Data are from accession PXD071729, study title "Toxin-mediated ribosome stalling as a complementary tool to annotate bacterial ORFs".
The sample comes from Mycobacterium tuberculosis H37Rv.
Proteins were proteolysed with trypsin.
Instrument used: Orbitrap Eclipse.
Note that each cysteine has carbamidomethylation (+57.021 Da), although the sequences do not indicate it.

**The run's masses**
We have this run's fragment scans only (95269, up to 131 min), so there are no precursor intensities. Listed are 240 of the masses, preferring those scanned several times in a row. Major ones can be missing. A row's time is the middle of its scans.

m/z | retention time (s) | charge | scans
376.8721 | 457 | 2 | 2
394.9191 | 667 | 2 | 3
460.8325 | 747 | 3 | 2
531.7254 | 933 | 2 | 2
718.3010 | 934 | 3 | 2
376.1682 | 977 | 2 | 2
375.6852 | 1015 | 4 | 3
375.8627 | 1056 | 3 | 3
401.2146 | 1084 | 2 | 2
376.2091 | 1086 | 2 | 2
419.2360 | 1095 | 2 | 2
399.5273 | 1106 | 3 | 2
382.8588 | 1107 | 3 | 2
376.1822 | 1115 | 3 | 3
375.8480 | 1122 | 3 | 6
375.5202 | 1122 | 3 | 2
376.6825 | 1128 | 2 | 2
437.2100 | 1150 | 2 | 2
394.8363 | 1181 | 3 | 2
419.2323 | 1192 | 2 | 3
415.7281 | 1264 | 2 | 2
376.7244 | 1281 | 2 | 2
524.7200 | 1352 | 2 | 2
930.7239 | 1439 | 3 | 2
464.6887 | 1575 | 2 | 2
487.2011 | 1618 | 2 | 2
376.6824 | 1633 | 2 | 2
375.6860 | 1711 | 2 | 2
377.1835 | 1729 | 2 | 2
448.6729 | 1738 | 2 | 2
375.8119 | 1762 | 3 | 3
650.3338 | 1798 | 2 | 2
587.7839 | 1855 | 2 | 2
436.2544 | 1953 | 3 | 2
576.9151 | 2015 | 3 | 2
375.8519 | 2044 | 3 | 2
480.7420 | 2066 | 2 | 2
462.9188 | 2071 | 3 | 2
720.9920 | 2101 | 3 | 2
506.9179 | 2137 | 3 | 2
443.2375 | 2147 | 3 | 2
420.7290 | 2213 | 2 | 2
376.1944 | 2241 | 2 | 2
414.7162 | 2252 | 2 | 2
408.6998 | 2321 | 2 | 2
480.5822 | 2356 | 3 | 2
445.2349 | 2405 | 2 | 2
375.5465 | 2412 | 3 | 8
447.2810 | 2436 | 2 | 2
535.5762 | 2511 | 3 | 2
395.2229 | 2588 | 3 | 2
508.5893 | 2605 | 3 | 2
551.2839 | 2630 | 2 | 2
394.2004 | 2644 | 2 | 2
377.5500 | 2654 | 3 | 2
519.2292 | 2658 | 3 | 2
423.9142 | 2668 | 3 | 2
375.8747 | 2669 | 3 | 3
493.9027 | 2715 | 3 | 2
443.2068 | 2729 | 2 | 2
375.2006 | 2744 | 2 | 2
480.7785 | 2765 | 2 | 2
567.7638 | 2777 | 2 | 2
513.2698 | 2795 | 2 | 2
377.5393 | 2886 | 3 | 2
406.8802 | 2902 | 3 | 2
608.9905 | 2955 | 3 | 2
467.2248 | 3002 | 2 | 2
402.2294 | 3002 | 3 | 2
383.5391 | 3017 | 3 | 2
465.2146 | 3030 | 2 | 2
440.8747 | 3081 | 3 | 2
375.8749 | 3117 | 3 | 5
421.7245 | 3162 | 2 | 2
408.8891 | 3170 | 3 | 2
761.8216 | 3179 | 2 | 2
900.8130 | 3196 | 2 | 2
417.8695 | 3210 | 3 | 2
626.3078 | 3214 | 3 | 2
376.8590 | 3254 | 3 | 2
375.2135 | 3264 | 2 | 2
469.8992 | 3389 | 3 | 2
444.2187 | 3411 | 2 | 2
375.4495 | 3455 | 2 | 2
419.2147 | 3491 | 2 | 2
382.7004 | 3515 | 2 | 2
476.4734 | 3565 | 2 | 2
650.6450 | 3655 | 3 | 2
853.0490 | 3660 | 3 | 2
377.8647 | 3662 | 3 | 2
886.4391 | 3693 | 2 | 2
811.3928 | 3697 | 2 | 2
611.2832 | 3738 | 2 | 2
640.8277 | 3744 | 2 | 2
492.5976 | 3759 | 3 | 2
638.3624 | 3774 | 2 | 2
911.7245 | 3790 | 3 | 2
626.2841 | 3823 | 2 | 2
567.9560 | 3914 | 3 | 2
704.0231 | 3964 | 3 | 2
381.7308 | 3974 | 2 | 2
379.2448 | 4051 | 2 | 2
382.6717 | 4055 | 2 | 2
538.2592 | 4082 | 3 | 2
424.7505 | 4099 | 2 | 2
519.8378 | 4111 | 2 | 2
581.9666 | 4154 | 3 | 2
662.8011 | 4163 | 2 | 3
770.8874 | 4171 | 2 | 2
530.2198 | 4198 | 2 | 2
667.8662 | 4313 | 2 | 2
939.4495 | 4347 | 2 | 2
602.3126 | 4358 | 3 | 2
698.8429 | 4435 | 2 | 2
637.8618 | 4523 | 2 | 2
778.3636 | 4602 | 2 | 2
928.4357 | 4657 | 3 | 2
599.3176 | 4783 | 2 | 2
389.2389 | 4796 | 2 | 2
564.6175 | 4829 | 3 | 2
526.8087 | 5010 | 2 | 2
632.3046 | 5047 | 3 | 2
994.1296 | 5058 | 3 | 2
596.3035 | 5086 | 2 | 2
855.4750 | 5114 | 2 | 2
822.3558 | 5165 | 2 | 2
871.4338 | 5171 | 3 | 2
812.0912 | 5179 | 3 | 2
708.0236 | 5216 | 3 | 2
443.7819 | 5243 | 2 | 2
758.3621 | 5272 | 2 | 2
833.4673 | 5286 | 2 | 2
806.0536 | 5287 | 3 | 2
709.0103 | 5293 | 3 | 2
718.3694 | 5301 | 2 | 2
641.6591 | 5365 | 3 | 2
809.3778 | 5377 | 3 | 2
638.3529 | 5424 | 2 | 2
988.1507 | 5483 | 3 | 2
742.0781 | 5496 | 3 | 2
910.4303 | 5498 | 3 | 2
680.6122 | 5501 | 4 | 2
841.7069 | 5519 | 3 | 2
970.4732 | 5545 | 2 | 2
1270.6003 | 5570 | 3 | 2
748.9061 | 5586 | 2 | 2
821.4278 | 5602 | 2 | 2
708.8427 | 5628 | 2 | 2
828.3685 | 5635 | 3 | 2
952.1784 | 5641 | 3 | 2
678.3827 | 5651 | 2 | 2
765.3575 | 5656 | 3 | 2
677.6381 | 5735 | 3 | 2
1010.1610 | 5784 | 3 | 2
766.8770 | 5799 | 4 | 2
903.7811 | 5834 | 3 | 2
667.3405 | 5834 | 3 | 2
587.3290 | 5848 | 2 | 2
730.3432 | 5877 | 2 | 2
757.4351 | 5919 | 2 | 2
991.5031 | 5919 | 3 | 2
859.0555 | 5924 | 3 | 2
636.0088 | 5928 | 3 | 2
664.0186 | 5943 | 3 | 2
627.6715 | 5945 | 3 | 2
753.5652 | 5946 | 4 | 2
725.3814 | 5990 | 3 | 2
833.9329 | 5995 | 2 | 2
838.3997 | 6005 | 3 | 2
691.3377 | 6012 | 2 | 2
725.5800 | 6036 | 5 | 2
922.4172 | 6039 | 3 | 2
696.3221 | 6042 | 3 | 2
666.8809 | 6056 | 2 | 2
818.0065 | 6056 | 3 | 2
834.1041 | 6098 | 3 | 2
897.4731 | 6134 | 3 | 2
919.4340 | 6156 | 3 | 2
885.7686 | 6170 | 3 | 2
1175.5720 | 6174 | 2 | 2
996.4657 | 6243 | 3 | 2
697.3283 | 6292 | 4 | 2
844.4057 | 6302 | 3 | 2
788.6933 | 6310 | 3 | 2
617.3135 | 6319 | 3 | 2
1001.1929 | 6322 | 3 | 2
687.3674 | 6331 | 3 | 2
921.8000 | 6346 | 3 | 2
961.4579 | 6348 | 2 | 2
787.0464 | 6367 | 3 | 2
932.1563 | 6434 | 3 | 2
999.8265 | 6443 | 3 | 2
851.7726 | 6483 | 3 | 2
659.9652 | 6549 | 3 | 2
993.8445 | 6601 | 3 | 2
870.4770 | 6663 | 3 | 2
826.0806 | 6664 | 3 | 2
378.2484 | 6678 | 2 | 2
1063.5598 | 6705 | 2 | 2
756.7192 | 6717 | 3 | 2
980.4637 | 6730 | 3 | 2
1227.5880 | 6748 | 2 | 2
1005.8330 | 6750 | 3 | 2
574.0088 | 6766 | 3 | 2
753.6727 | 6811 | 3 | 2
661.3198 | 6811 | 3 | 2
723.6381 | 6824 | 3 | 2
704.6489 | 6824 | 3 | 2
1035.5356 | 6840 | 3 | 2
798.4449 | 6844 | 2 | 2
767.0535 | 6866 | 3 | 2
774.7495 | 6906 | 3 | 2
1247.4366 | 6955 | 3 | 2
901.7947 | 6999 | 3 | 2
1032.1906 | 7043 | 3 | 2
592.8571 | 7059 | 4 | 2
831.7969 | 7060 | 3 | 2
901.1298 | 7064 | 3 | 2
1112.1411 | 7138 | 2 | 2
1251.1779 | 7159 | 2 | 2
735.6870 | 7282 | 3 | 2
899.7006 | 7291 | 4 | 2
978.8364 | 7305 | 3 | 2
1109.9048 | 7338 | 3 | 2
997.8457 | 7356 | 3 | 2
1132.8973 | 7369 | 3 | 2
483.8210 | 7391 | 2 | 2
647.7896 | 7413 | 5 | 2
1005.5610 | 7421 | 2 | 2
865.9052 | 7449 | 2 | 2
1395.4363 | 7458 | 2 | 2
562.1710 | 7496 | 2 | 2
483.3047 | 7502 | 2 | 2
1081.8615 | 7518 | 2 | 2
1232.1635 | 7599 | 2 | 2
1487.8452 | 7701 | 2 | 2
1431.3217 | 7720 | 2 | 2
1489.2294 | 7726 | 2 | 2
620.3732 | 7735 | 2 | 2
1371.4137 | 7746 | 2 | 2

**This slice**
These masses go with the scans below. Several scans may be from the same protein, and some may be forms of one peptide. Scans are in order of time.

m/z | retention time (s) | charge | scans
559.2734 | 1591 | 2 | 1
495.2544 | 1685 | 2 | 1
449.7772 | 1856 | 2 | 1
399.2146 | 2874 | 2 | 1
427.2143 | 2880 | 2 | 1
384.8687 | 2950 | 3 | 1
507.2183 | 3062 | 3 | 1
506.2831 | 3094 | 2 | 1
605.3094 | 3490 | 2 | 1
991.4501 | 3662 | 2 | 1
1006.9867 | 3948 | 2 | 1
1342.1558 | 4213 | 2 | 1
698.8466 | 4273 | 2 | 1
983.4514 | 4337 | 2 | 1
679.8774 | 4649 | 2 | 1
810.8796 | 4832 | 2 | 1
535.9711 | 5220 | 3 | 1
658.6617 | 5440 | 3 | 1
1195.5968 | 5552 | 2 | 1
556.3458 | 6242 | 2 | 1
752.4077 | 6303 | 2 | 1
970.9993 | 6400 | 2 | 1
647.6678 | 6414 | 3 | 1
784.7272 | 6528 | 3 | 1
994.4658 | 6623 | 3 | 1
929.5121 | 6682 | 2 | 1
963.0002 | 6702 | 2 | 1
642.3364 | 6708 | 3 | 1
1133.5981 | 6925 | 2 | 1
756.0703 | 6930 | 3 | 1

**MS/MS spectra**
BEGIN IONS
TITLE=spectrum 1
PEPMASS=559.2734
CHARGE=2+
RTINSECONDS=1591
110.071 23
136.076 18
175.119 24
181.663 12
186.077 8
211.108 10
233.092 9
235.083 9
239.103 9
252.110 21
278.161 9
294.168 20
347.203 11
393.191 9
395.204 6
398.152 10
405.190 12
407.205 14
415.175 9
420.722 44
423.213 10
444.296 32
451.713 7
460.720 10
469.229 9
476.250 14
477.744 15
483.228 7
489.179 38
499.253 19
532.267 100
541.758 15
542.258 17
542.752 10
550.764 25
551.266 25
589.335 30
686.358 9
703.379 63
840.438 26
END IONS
Proposed peptide: YNHNLETAR
Est. probability: 0.99
Other candidates: none
Protein: Biotin synthase (bioB, P9WPQ7)
Ions assigned: Imm-H = 110.071, Imm-Y = 136.076, y_1 = 175.119, internal-NH = 252.110, y_3 = 347.203, b_3-NH3 = 398.152, b_3 = 415.175, y_7²⁺ = 420.722, y_8-NH3²⁺ = 469.229, y_4 = 476.250, y_8²⁺ = 477.744, precursor-NH3²⁺ = 550.764, precursor-NH3²⁺ iso1 = 551.266, y_5 = 589.335, y_6-NH3 = 686.358, y_6 = 703.379, y_7 = 840.438

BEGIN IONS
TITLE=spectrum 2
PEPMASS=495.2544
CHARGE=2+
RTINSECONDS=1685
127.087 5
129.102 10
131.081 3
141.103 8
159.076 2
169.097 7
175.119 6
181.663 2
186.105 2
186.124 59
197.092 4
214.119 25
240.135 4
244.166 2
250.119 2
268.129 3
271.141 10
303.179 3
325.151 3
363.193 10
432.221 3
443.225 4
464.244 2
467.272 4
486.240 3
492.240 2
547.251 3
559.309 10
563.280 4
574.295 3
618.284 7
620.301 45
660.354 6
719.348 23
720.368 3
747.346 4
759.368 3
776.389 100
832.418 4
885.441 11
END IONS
Proposed peptide: NVGVGAESTR
Est. probability: 0.99
Other candidates: none
Protein: Probable acyl-CoA dehydrogenase FadE1 (fadE1, P96808)
Ions assigned: y_1 = 175.119, a_2 = 186.124, b_2-NH3 = 197.092, b_2 = 214.119, b_3 = 271.141, y_4 = 492.240, y_5 = 563.280, y_6 = 620.301, y_8-NH3 = 759.368, y_8 = 776.389
Likely interfering peptide: SALTADEQR [z=2] - b_2 = 159.076, y_2 = 303.179, y_3 = 432.221, y_4 = 547.251, y_5 = 618.284, y_7 = 832.418

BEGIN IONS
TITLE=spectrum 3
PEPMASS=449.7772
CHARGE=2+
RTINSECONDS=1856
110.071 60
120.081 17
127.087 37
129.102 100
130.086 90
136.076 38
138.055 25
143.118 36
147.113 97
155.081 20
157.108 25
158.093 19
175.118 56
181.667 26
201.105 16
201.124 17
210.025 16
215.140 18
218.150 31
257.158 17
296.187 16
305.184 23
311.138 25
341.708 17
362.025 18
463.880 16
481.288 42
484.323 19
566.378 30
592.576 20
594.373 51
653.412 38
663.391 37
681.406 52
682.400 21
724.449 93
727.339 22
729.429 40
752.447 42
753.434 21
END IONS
Proposed peptide: RPAVGLSAK
Est. probability: 0.99
Other candidates: none
Protein: Putative isocitrate lyase subunit A (aceAa, O07718)
Ions assigned: y_1-H2O = 129.102, y_1-NH3 = 130.086, y_1 = 147.113, y_2-NH3 = 201.124, y_2 = 218.150, y_3 = 305.184, b_5 = 481.288, a_6 = 566.378, b_6 = 594.373, a_7 = 653.412, b_7-H2O = 663.391, b_7 = 681.406, a_8 = 724.449, b_8 = 752.447

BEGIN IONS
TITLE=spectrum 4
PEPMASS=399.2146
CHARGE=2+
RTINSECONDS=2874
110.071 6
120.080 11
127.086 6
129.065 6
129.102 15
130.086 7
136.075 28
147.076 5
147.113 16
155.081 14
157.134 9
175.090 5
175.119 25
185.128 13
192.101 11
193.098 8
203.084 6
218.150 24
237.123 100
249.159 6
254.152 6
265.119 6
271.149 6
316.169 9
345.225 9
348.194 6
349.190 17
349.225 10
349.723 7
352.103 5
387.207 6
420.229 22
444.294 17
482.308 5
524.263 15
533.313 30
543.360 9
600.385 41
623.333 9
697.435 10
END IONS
Proposed peptide: TYLAMAK
Est. probability: 0.99
Other candidates: none
Protein: PhoH-like protein (Rv2368c, P9WIA3)
Ions assigned: y_1-H2O = 129.102, y_1-NH3 = 130.086, Imm-Y = 136.075, y_1 = 147.113, internal-LA-CO = 157.134, internal-AM-CO = 175.090, internal-LA = 185.128, internal-AM = 203.084, y_2 = 218.150, a_2 = 237.123, b_2 = 265.119, internal-LAM = 316.169, internal-YLA = 348.194, y_3 = 349.190, internal-LAMA = 387.207, y_4 = 420.229, y_5 = 533.313

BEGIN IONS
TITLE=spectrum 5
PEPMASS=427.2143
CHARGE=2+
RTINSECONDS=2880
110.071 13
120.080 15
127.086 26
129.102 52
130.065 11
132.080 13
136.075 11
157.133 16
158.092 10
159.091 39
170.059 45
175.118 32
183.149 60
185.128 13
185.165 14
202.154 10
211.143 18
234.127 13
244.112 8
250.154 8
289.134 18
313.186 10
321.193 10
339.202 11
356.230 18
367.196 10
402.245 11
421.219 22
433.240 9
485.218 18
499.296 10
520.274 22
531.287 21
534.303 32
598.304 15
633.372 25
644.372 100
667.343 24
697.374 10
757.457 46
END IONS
Proposed peptide: WFSTNAK
Est. probability: 0.90
Other candidates: none
Protein: Probable acyl-CoA dehydrogenase FadE1 (fadE1, P96808)
Ions assigned: Imm-F = 120.080, y_1-H2O = 129.102, Imm-W = 159.091, y_4 = 433.240, y_5 = 520.274, y_6 = 667.343

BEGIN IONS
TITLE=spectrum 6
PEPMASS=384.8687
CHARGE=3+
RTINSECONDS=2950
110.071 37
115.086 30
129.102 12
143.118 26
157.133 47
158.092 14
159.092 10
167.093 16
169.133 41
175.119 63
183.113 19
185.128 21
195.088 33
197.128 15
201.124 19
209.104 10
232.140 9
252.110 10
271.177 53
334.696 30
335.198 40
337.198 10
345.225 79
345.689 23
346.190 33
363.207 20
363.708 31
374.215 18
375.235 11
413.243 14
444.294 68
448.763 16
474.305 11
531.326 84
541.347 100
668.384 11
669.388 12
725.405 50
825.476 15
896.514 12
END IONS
Proposed peptide: AHAEAWLAQR
Est. probability: 0.70
Other candidates: KYEEEVSLR (0.10)
More than one sequence is compatible with the scan.
Protein: Probable acyl-CoA dehydrogenase FadE1 (fadE1, P96808), if the peptide is right
Ions assigned, taking the likeliest candidate: Imm-H = 110.071, y_1-NH3 = 158.092, Imm-W = 159.092, y_1 = 175.119, b_2 = 209.104, y_5²⁺ = 337.198, y_3 = 374.215

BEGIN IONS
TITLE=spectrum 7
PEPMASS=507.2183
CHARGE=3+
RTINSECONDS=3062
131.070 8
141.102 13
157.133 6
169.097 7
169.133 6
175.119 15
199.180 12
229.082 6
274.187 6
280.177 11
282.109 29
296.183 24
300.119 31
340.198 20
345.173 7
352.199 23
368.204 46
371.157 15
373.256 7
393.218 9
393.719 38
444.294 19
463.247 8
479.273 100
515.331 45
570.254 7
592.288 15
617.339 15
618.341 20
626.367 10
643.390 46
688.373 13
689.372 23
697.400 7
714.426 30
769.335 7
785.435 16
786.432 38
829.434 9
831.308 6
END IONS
Proposed peptide: WHDGDYGPGSAMAR
Est. probability: 0.60
Other candidates: none
Protein: Uncharacterized protein Rv0877 (Rv0877, P9WKR3), if the peptide is right
Ions assigned: y_1 = 175.119, y_7²⁺ = 345.173, y_6 = 592.288, b_7 = 831.308

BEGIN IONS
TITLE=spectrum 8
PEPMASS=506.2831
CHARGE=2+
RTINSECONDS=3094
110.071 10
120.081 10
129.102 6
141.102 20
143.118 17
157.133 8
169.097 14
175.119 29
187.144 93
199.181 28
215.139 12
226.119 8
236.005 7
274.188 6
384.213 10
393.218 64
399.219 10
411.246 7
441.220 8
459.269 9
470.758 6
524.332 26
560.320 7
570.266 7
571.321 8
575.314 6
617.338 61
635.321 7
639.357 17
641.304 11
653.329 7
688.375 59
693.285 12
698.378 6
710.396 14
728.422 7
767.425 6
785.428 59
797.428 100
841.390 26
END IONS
Proposed peptide: TLSADLHVR
Est. probability: 0.99
Other candidates: none
Protein: PhoH-like protein (Rv2368c, P9WIA3)
Ions assigned: Imm-H = 110.071, y_1 = 175.119, a_2 = 187.144, b_2 = 215.139, y_2 = 274.188, y_7²⁺ = 399.219, y_3 = 411.246, y_4 = 524.332, y_5 = 639.357, y_6 = 710.396, y_7 = 797.428
Likely interfering peptide: LIPAGTGINR [z=2] - y_4 = 459.269, y_5 = 560.320, y_6 = 617.338, y_7 = 688.375, y_8 = 785.428

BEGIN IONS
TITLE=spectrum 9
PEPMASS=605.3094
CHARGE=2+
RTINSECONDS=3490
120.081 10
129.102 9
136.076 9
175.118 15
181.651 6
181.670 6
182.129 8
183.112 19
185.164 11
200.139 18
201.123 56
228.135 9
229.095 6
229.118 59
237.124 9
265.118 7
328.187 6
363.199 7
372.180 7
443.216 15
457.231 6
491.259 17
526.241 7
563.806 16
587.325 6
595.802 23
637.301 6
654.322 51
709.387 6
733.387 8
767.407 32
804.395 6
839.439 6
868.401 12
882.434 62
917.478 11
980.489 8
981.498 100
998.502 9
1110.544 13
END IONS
Proposed peptide: VEVDIYQTSR
Est. probability: 0.99
Other candidates: none
Protein: Conserved protein (Rv3732, O69699)
Ions assigned: Imm-Y = 136.076, y_1 = 175.118, a_2 = 201.123, b_2 = 229.118, b_3 = 328.187, y_3 = 363.199, b_4 = 443.216, internal-EVDI = 457.231, y_4 = 491.259, y_5-NH3 = 637.301, y_5 = 654.322, y_6 = 767.407, y_7 = 882.434, y_8 = 981.498, y_9 = 1110.544

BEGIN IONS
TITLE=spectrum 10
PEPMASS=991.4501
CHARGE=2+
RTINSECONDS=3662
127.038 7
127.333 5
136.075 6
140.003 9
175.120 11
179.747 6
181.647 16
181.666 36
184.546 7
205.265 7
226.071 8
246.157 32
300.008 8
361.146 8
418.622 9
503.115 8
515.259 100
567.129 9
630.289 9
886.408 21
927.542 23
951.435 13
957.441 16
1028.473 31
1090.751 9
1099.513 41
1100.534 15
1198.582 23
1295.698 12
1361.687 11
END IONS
Proposed peptide: ALDSM(+15.99)SYVAAAGQADPGDAR
Est. probability: 0.90
Other candidates: none
Protein: Hydrolase Rv0480c (Rv0480c, P9WJ01)
Ions assigned: Imm-Y = 136.075, y_1 = 175.120, y_2 = 246.157, y_5 = 515.259, y_6 = 630.289, y_9 = 886.408, y_10 = 957.441, y_11 = 1028.473, y_12 = 1099.513, y_13 = 1198.582

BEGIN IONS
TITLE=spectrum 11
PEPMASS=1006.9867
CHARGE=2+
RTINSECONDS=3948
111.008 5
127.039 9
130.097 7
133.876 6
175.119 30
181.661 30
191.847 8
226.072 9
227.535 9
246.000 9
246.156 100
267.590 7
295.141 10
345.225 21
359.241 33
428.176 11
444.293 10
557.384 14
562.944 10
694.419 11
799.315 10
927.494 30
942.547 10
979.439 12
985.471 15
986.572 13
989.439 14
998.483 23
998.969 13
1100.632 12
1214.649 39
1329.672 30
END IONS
Proposed peptide: PTNDAGQDGGNNSDILVVAR
Est. probability: 0.90
Other candidates: none
Protein: Biotin synthase (bioB, P9WPQ7)
Ions assigned: y_1 = 175.119, y_2 = 246.156, b_3-H2O = 295.141, y_3 = 345.225, b_4 = 428.176, y_4 = 444.293, y_5 = 557.384, b_8 = 799.315, y_9 = 986.572, precursor-NH3²⁺ = 998.483, y_12 = 1214.649, y_13 = 1329.672

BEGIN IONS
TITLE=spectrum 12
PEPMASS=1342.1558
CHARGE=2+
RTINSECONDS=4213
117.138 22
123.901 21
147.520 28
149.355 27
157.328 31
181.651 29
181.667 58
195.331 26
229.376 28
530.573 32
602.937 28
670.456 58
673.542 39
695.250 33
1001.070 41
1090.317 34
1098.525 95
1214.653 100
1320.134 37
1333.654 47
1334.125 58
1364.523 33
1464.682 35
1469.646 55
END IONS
Against scan 11, the neutral mass is about 670.34 Da heavier. The peaks in common include scan 11's y_12. Moved by the same mass: that scan's b_4 to 1098.525 (b_10 here), b_8 to 1469.646 (b_14 here).
Proposed peptide: (+42.01)-TQAATRPTNDAGQDGGNNSDILVVAR
Est. probability: 0.60
Other candidates: none
Protein: Biotin synthase (bioB, P9WPQ7), if the peptide is right
Ions assigned: y_6 = 670.456, b_10 = 1098.525, y_12 = 1214.653, precursor-NH3²⁺ = 1333.654, b_14 = 1469.646

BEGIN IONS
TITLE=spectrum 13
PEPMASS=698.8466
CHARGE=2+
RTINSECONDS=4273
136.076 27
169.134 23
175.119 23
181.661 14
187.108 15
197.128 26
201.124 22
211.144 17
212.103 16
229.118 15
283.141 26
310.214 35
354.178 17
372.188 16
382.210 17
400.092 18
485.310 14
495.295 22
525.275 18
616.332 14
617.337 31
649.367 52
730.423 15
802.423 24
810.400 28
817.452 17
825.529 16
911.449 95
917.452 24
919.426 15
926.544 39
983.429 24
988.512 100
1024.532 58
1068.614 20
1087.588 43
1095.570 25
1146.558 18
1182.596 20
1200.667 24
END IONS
Proposed peptide: no peptide assigned

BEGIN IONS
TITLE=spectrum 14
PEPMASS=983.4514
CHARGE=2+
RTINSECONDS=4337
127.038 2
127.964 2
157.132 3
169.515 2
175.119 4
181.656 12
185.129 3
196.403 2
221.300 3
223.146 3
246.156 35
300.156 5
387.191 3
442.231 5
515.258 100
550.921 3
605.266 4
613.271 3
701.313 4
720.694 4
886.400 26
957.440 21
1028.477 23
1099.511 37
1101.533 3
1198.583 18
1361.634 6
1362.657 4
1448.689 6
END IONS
Compared with scan 10, the neutral mass is about 16.00 Da lighter. Recurring here: that scan's y_1, y_2, y_5, y_9, y_10, y_11, y_12 and y_13.
Proposed peptide: ALDSMSYVAAAGQADPGDAR
Est. probability: 0.99
Other candidates: none
Protein: Hydrolase Rv0480c (Rv0480c, P9WJ01)
Ions assigned: a_2 = 157.132, y_1 = 175.119, b_2 = 185.129, y_2 = 246.156, b_3 = 300.156, b_4 = 387.191, y_5 = 515.258, b_6 = 605.266, y_7 = 701.313, y_9 = 886.400, y_10 = 957.440, y_11 = 1028.477, y_12 = 1099.511, y_13 = 1198.583, y_14 = 1361.634, y_15 = 1448.689

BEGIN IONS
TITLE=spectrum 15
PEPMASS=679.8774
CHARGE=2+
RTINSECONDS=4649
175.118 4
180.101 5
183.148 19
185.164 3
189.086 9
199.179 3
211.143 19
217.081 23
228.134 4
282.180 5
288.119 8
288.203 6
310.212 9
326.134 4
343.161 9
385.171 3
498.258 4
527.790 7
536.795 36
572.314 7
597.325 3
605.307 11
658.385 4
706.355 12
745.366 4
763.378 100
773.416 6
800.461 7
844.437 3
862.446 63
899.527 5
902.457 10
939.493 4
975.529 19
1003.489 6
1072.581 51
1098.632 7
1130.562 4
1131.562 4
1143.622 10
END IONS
Proposed peptide: LM(+15.99)AQVAAGIEAIR
Est. probability: 0.90
Other candidates: none
Protein: Biotin synthase (bioB, P9WPQ7)
Ions assigned: y_1 = 175.118, y_2 = 288.203, y_6 = 658.385, y_8 = 800.461, y_9 = 899.527, y_11 = 1098.632
Likely interfering peptide: SEAPLVGTGMELR [z=2] - b_2 = 217.081, b_3 = 288.119, b_4 = 385.171, b_5 = 498.258, b_6 = 597.325, y_5 = 605.307, y_6 = 706.355, y_7 = 763.378, y_8 = 862.446, y_9 = 975.529, y_10 = 1072.581, y_11 = 1143.622

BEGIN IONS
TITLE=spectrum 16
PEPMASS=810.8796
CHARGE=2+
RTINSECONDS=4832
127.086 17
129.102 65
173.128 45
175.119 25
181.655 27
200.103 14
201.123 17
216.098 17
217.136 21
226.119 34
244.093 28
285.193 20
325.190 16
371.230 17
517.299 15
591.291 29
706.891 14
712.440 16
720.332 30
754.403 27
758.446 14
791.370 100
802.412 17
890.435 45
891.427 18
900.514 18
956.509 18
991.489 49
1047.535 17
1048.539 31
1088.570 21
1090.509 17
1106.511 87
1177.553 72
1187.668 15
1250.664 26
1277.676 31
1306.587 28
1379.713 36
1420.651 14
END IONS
Proposed peptide: SLNEADTVAEWTER
Est. probability: 0.99
Other candidates: none
Protein: Tyrosine--tRNA ligase (tyrS, P9WFT1)
Ions assigned: a_2 = 173.128, y_1 = 175.119, b_2 = 201.123, internal-NE-CO = 216.098, internal-NE = 244.093, y_4 = 591.291, y_5 = 720.332, y_6 = 791.370, y_7 = 890.435, y_8 = 991.489, y_9 = 1106.511, y_10 = 1177.553, y_11 = 1306.587, y_12 = 1420.651
Likely interfering peptide: IKESEYLLQLQEK [z=2] - b_3 = 371.230, y_4 = 517.299, y_6 = 758.446, y_10 = 1250.664, y_11 = 1379.713

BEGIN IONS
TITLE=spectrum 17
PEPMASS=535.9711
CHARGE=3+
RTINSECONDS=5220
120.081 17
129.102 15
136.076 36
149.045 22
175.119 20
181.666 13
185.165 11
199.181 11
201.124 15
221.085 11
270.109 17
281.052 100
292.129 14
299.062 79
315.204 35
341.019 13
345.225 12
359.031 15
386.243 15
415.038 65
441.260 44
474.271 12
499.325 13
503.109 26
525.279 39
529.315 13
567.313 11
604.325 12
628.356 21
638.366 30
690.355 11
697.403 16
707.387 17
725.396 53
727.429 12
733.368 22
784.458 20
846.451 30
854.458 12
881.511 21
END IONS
Proposed peptide: VRPGDLSPGDLLAPAK
Est. probability: 0.99
Other candidates: none
Protein: Uncharacterized protein Rv0877 (Rv0877, P9WKR3)
Ions assigned: b_2-NH3²⁺ = 120.081, y_1-H2O = 129.102, y_2-NH3 = 201.124, internal-PGD = 270.109, y_3 = 315.204, y_4 = 386.243, y_9²⁺ = 441.260, y_5 = 499.325, b_5 = 525.279, internal-PGDLLA = 567.313, b_6 = 638.366, a_7 = 697.403, b_7-H2O = 707.387, b_7 = 725.396, y_8 = 784.458, y_9 = 881.511

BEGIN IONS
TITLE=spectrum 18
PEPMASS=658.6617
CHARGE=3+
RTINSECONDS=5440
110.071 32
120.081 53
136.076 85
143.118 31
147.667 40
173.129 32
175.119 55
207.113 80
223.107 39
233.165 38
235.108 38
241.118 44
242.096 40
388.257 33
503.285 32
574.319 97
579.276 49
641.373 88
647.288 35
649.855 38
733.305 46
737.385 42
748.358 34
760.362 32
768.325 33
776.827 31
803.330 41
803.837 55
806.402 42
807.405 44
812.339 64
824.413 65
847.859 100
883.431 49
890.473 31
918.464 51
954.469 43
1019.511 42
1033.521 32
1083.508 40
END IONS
Proposed peptide: MM(+15.99)LAAESLGIADGATELHK
Est. probability: 0.35
Other candidates: M(+15.99)MLAAESLGIADGATELHK (0.10)
The doubt is over which residue is modified.
Protein: Probable acyl-CoA dehydrogenase FadE1 (fadE1, P96808), if the peptide is right
Ions assigned, taking the likeliest candidate: Imm-H = 110.071, y_7-H2O = 737.385, b_10 = 1033.521

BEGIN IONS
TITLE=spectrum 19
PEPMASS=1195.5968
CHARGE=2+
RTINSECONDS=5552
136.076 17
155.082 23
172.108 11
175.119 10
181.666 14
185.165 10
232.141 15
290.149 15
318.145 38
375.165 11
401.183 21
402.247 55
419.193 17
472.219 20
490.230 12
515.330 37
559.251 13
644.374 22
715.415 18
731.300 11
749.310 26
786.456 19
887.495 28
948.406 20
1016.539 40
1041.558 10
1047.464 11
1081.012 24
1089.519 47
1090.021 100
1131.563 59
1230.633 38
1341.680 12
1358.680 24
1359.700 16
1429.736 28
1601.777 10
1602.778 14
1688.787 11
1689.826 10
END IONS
Proposed peptide: LVPGYTASGDAQVDETAAEIGLGR
Est. probability: 0.99
Other candidates: none
Protein: Uncharacterized protein Rv0877 (Rv0877, P9WKR3)
Ions assigned: Imm-Y = 136.076, internal-PG = 155.082, y_1 = 175.119, a_2 = 185.165, y_2 = 232.141, internal-PGY = 318.145, y_4 = 402.247, internal-PGYT = 419.193, internal-PGYTA = 490.230, y_5 = 515.330, y_6 = 644.374, y_7 = 715.415, y_9 = 887.495, y_10 = 1016.539, y_22-NH3²⁺ = 1081.012, y_22²⁺ = 1089.519, y_22²⁺ iso1 = 1090.021, y_11 = 1131.563, y_12 = 1230.633, y_13 = 1358.680, y_14 = 1429.736, y_16 = 1601.777, y_16 iso1 = 1602.778

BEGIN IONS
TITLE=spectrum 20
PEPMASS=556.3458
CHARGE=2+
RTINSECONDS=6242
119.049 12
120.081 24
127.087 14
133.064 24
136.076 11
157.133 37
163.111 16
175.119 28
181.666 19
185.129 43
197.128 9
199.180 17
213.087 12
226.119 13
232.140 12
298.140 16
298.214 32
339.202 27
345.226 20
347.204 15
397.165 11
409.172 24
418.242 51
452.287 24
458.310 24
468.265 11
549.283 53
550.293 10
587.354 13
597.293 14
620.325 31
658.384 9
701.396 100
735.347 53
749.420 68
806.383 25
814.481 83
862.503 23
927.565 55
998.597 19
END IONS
Proposed peptide: LALLNEIIGR
Est. probability: 0.99
Other candidates: none
Protein: Probable acyl-CoA dehydrogenase FadE1 (fadE1, P96808)
Ions assigned: a_2 = 157.133, y_1 = 175.119, b_2 = 185.129, y_2 = 232.140, b_3 = 298.214, y_3 = 345.226, y_4 = 458.310, y_5 = 587.354, y_6 = 701.396, y_7 = 814.481, y_8 = 927.565, y_9 = 998.597
Likely interfering peptide: LPQIPAELADAMATAR [z=3] - b_3 = 339.202, y_3 = 347.204, y_4 = 418.242, b_4 = 452.287, y_5 = 549.283, y_6 = 620.325, y_7 = 735.347, b_7 = 749.420, y_8 = 806.383, b_8 = 862.503

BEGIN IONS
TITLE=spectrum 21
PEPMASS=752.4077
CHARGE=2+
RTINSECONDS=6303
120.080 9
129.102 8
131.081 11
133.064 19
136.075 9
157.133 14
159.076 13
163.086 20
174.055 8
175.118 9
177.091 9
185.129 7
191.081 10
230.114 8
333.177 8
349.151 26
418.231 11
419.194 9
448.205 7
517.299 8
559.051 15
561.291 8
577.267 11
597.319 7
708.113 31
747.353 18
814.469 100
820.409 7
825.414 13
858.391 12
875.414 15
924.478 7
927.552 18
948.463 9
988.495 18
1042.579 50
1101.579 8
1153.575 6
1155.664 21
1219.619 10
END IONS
Proposed peptide: SAW(+3.99)LDIPSLVEAAK
Est. probability: 0.90
Other candidates: none
Protein: Biotin synthase (bioB, P9WPQ7)
Ions assigned: y_1-H2O = 129.102, a_2 = 131.081, b_2 = 159.076, b_3 = 349.151, y_4 = 418.231, internal-W(+3.99)LD = 419.194, y_5 = 517.299, b_5 = 577.267, y_8 = 814.469, y_9 = 927.552, y_10 = 1042.579, y_11 = 1155.664

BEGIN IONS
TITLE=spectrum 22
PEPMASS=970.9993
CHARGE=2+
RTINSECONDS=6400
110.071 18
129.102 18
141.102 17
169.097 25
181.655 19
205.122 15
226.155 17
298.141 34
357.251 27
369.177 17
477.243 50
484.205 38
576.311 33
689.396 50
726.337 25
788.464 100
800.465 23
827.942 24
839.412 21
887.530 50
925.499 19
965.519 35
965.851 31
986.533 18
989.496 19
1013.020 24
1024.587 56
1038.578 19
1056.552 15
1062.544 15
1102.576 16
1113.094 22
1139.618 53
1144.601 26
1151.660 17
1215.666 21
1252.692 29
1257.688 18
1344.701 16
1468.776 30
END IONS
Proposed peptide: PAEADLELLDELQM(+15.99)PLK
Est. probability: 0.99
Other candidates: none
Protein: Biotin synthase (bioB, P9WPQ7)
Ions assigned: y_1-H2O = 129.102, a_2 = 141.102, b_2 = 169.097, b_3 = 298.141, y_3 = 357.251, b_4 = 369.177, b_5 = 484.205, b_7 = 726.337, b_8 = 839.412, y_8-CH4SO = 925.499, y_8 = 989.496, y_9-CH4SO = 1038.578, y_9 = 1102.576, y_10 = 1215.666, y_11 = 1344.701

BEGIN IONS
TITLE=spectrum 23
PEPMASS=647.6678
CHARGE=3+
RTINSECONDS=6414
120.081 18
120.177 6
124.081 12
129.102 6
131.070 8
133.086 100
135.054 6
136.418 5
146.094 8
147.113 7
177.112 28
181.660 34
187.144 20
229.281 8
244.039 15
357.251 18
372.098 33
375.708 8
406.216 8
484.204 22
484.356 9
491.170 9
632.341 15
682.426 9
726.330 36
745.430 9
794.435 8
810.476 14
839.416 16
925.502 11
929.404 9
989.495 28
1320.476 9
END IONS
Same neutral mass as scan 22, in a different charge state and at about the same time. The peaks in common include scan 22's b_5, b_7, b_8, y_3 and y_8.
Proposed peptide: PAEADLELLDELQM(+15.99)PLK
Est. probability: 0.99
Other candidates: none
Protein: Biotin synthase (bioB, P9WPQ7)
Ions assigned: y_1-H2O = 129.102, y_1 = 147.113, y_3 = 357.251, b_5 = 484.204, y_5 = 632.341, b_7 = 726.330, y_6 = 745.430, y_7-CH4SO = 810.476, b_8 = 839.416, y_8-CH4SO = 925.502, y_8 = 989.495

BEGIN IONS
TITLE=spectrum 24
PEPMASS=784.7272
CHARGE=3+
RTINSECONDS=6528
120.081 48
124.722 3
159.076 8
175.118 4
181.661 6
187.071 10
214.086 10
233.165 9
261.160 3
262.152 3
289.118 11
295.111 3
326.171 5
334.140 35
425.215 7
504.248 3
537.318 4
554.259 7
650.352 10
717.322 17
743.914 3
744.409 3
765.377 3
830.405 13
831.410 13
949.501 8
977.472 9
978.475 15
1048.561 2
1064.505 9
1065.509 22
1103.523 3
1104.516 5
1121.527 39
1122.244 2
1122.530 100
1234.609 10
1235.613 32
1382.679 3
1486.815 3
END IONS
Proposed peptide: FM(+15.99)AEELEPLDLVALDPYDKK
Est. probability: 0.90
Other candidates: none
Protein: Probable acyl-CoA dehydrogenase FadE1 (fadE1, P96808)
Ions assigned: Imm-F = 120.081, b_2 = 295.111, y_5 = 650.352, y_13²⁺ = 743.914, y_13²⁺ iso1 = 744.409, y_6 = 765.377, y_8 = 949.501, y_9 = 1048.561, b_19²⁺ = 1103.523, y_13 = 1486.815
Likely interfering peptide: DAFLGSFLYEYSR [z=2] - y_1 = 175.118, b_2 = 187.071, y_2 = 262.152, b_3 = 334.140, y_3 = 425.215, b_5 = 504.248, y_4 = 554.259, y_5 = 717.322, y_6 = 830.405, y_7 = 977.472, y_8 = 1064.505, y_9 = 1121.527, y_10 = 1234.609

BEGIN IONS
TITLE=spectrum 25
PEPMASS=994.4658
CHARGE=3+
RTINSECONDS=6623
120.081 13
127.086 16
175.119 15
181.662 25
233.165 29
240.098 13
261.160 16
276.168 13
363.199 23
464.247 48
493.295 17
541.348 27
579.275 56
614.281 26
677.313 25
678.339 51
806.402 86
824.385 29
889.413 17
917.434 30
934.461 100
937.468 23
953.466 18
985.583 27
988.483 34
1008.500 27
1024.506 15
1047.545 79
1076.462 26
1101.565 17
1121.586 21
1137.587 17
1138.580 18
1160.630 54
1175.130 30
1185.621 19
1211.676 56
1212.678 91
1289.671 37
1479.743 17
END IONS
Proposed peptide: WAPSAFGCQAPDSGNAEILALFGTDEQK selected as M+1
Est. probability: 0.90
Other candidates: none
Protein: Probable acyl-CoA dehydrogenase FadE1 (fadE1, P96808)
Ions assigned: Imm-F = 120.081, y_6 = 677.313, y_7 = 824.385, y_8 = 937.468, y_19²⁺ = 988.483, y_9 = 1008.500, b_10 = 1076.462, y_10 = 1121.586

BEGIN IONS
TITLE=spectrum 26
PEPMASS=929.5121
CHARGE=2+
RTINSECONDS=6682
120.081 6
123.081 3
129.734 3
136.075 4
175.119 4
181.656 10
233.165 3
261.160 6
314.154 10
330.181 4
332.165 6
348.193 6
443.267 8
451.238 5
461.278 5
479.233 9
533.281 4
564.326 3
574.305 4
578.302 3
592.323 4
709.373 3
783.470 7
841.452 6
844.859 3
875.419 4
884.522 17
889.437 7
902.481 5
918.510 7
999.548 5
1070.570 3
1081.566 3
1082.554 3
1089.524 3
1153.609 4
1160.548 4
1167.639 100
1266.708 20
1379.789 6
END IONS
Proposed peptide: MSLFIVPADTPGIEIVR
Est. probability: 0.99
Other candidates: none
Protein: Probable acyl-CoA dehydrogenase FadE1 (fadE1, P96808)
Ions assigned: Imm-F = 120.081, y_1 = 175.119, internal-LF-CO = 233.165, internal-LF = 261.160, b_3-H2O = 314.154, internal-SLF-H2O = 330.181, b_3 = 332.165, internal-SLF = 348.193, a_4 = 451.238, internal-SLFI = 461.278, b_4 = 479.233, a_5 = 564.326, b_5-H2O = 574.305, b_5 = 592.323, y_7 = 783.470, y_8 = 884.522, y_9 = 999.548, y_11 = 1167.639, y_12 = 1266.708, y_13 = 1379.789

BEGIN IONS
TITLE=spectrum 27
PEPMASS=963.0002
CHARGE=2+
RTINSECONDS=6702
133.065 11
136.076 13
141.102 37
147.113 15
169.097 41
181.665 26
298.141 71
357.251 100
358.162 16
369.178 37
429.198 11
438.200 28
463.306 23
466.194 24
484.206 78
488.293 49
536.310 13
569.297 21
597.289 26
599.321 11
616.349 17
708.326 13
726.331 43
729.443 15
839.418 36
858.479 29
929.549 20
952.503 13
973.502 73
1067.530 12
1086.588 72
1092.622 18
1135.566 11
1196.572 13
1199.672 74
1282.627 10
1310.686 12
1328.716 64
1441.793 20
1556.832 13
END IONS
Compared with scan 23, the neutral mass is about 16.00 Da lighter. Shared peaks include that scan's b_5, b_7, b_8, y_1 and y_3. Moved by the same mass: that scan's y_5 to 616.349, y_6 to 729.443, y_8 to 973.502.
Proposed peptide: PAEADLELLDELQMPLK
Est. probability: 0.99
Other candidates: none
Protein: Biotin synthase (bioB, P9WPQ7)
Ions assigned: a_2 = 141.102, y_1 = 147.113, b_2 = 169.097, b_3 = 298.141, y_3 = 357.251, internal-DLE = 358.162, b_4 = 369.178, internal-EADL = 429.198, b_5-H2O = 466.194, b_5 = 484.206, y_4 = 488.293, a_6 = 569.297, b_6 = 597.289, y_5-NH3 = 599.321, y_5 = 616.349, b_7-H2O = 708.326, b_7 = 726.331, y_6 = 729.443, b_8 = 839.418, y_7 = 858.479, b_9 = 952.503, y_8 = 973.502, b_10 = 1067.530, y_9 = 1086.588, b_11 = 1196.572, y_10 = 1199.672, y_11 = 1328.716, y_12 = 1441.793, y_13 = 1556.832

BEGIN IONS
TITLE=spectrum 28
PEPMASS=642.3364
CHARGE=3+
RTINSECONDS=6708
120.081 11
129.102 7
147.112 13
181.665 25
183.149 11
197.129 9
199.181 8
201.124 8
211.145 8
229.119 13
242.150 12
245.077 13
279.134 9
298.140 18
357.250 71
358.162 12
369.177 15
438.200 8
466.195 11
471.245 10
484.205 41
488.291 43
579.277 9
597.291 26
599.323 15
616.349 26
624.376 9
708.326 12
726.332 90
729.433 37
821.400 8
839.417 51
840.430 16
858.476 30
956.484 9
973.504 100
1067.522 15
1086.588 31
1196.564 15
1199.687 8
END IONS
The same neutral mass as scan 27, in a different charge state and at about the same time. The peaks in common include that scan's y_1, y_3, y_4, y_5, y_6, y_7, y_8 and y_9.
Proposed peptide: PAEADLELLDELQMPLK
Est. probability: 0.99
Other candidates: none
Protein: Biotin synthase (bioB, P9WPQ7)
Ions assigned: y_1-H2O = 129.102, y_1 = 147.112, internal-PL-CO = 183.149, internal-DL-CO = 201.124, internal-PL = 211.145, internal-DL = 229.119, internal-LQ = 242.150, internal-DE = 245.077, b_3 = 298.140, y_3 = 357.250, internal-DLE = 358.162, b_4 = 369.177, b_5-H2O = 466.195, internal-DLEL = 471.245, b_5 = 484.205, y_4 = 488.291, b_6-H2O = 579.277, b_6 = 597.291, y_5-NH3 = 599.323, y_5 = 616.349, b_7-H2O = 708.326, b_7 = 726.332, y_6 = 729.433, b_8-H2O = 821.400, b_8 = 839.417, y_7 = 858.476, y_8-NH3 = 956.484, y_8 = 973.504, b_10 = 1067.522, y_9 = 1086.588, b_11 = 1196.564

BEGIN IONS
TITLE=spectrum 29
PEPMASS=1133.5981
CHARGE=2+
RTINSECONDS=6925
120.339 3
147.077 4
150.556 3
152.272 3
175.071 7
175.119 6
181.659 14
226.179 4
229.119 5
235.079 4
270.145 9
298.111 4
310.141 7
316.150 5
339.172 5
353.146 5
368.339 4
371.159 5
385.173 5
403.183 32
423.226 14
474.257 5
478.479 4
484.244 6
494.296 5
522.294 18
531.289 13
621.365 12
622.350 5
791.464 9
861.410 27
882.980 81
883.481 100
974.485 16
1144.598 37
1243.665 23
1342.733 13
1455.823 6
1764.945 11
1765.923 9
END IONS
Proposed peptide: SSIDVPPDLVVGLLGSADENLR
Est. probability: 0.99
Other candidates: none
Protein: PhoH-like protein (Rv2368c, P9WIA3)
Ions assigned: a_2 = 147.077, b_2 = 175.071, y_1 = 175.119, internal-ID = 229.119, b_3-H2O = 270.145, internal-PPD = 310.141, internal-SID = 316.150, b_4-H2O = 385.173, b_4 = 403.183, internal-PPDL = 423.226, b_5-H2O = 484.244, internal-PPDLV = 522.294, y_4 = 531.289, internal-PPDLVV = 621.365, y_8 = 861.410, y_17²⁺ = 882.980, y_17²⁺ iso1 = 883.481, y_9 = 974.485, y_11 = 1144.598, y_12 = 1243.665, y_13 = 1342.733, y_14 = 1455.823, y_17 = 1764.945

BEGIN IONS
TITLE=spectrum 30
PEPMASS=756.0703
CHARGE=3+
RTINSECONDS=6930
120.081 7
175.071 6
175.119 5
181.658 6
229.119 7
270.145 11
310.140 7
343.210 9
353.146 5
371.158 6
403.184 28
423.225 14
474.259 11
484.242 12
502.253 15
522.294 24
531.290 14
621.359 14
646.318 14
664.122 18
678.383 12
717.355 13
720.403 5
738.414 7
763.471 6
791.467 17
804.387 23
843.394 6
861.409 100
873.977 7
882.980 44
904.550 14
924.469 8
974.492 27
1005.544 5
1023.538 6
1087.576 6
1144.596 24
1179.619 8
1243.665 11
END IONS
The same neutral mass as scan 29, in a different charge state and at about the same time. Recurring here: scan 29's b_4, y_1, y_4, y_8, y_9, y_11, y_12 and y_17²⁺.
Proposed peptide: SSIDVPPDLVVGLLGSADENLR
Est. probability: 0.99
Other candidates: none
Protein: PhoH-like protein (Rv2368c, P9WIA3)
Ions assigned: b_2 = 175.071, y_1 = 175.119, internal-ID = 229.119, b_3-H2O = 270.145, internal-PPD = 310.140, b_4 = 403.184, internal-PPDL = 423.225, a_5 = 474.259, b_5-H2O = 484.242, b_5 = 502.253, internal-PPDLV = 522.294, y_4 = 531.290, internal-PPDLVV = 621.359, y_5 = 646.318, y_6 = 717.355, y_7 = 804.387, y_8-H2O = 843.394, y_8 = 861.409, y_17-H2O²⁺ = 873.977, y_17²⁺ = 882.980, b_9 = 924.469, y_9 = 974.492, b_10 = 1023.538, y_10 = 1087.576, y_11 = 1144.596, b_12 = 1179.619, y_12 = 1243.665

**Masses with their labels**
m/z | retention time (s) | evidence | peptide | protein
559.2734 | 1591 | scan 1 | YNHNLETAR | bioB
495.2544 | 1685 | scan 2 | NVGVGAESTR | fadE1
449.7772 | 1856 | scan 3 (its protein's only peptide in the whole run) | RPAVGLSAK | aceAa (rests on one peptide)
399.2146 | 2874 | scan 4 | TYLAMAK | Rv2368c
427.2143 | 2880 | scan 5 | WFSTNAK | fadE1
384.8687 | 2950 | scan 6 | AHAEAWLAQR (uncertain) | fadE1, if the peptide is right
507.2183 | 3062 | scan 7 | WHDGDYGPGSAMAR (uncertain) | Rv0877, if the peptide is right
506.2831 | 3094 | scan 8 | TLSADLHVR | Rv2368c
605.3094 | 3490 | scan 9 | VEVDIYQTSR | Conserved protein (O69699)
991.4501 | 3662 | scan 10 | ALDSM(+15.99)SYVAAAGQADPGDAR | Rv0480c
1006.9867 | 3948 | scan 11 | PTNDAGQDGGNNSDILVVAR | bioB
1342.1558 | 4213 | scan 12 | (+42.01)-TQAATRPTNDAGQDGGNNSDILVVAR (uncertain) | bioB, if the peptide is right
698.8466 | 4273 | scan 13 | unassigned | -
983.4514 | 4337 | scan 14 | ALDSMSYVAAAGQADPGDAR | Rv0480c
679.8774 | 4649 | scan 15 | LM(+15.99)AQVAAGIEAIR | bioB
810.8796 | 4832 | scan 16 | SLNEADTVAEWTER | tyrS
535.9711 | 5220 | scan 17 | VRPGDLSPGDLLAPAK | Rv0877
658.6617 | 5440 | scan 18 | MM(+15.99)LAAESLGIADGATELHK (only a guess) | fadE1, if the peptide is right
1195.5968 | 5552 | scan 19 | LVPGYTASGDAQVDETAAEIGLGR | Rv0877
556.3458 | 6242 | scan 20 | LALLNEIIGR | fadE1
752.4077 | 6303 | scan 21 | SAW(+3.99)LDIPSLVEAAK | bioB
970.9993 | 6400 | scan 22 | PAEADLELLDELQM(+15.99)PLK | bioB
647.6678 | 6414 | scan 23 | PAEADLELLDELQM(+15.99)PLK | bioB
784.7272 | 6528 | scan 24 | FM(+15.99)AEELEPLDLVALDPYDKK | fadE1
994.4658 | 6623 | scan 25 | WAPSAFGCQAPDSGNAEILALFGTDEQK selected as M+1 | fadE1
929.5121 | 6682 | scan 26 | MSLFIVPADTPGIEIVR | fadE1
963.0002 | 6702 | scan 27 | PAEADLELLDELQMPLK | bioB
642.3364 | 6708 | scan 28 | PAEADLELLDELQMPLK | bioB
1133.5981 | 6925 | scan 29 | SSIDVPPDLVVGLLGSADENLR | Rv2368c
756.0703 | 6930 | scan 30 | SSIDVPPDLVVGLLGSADENLR | Rv2368c

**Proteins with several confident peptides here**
- Scans 1, 11, 15, 21, 22, 23, 27 and 28: 5 peptides of Biotin synthase (bioB, P9WPQ7). These scans cover residues 8-27, 104-117, 140-152, 182-190 and 327-343 of its 349 residues. Scan 12 may belong here too.
- Scans 2, 5, 20, 24, 25 and 26: 6 peptides of Probable acyl-CoA dehydrogenase FadE1 (fadE1, P96808). These scans cover residues 33-52, 91-100, 103-130, 181-187 and 208-234 of its 447 residues. Scans 6 and 18 may belong here too.
- Scans 4, 8, 29 and 30: 3 peptides of PhoH-like protein (Rv2368c, P9WIA3). These scans cover residues 23-44, 49-57 and 157-163 of its 352 residues.
- Scans 17 and 19: 2 peptides of Uncharacterized protein Rv0877 (Rv0877, P9WKR3). These scans cover residues 113-128 and 133-156 of its 262 residues. Scan 7 may belong here too.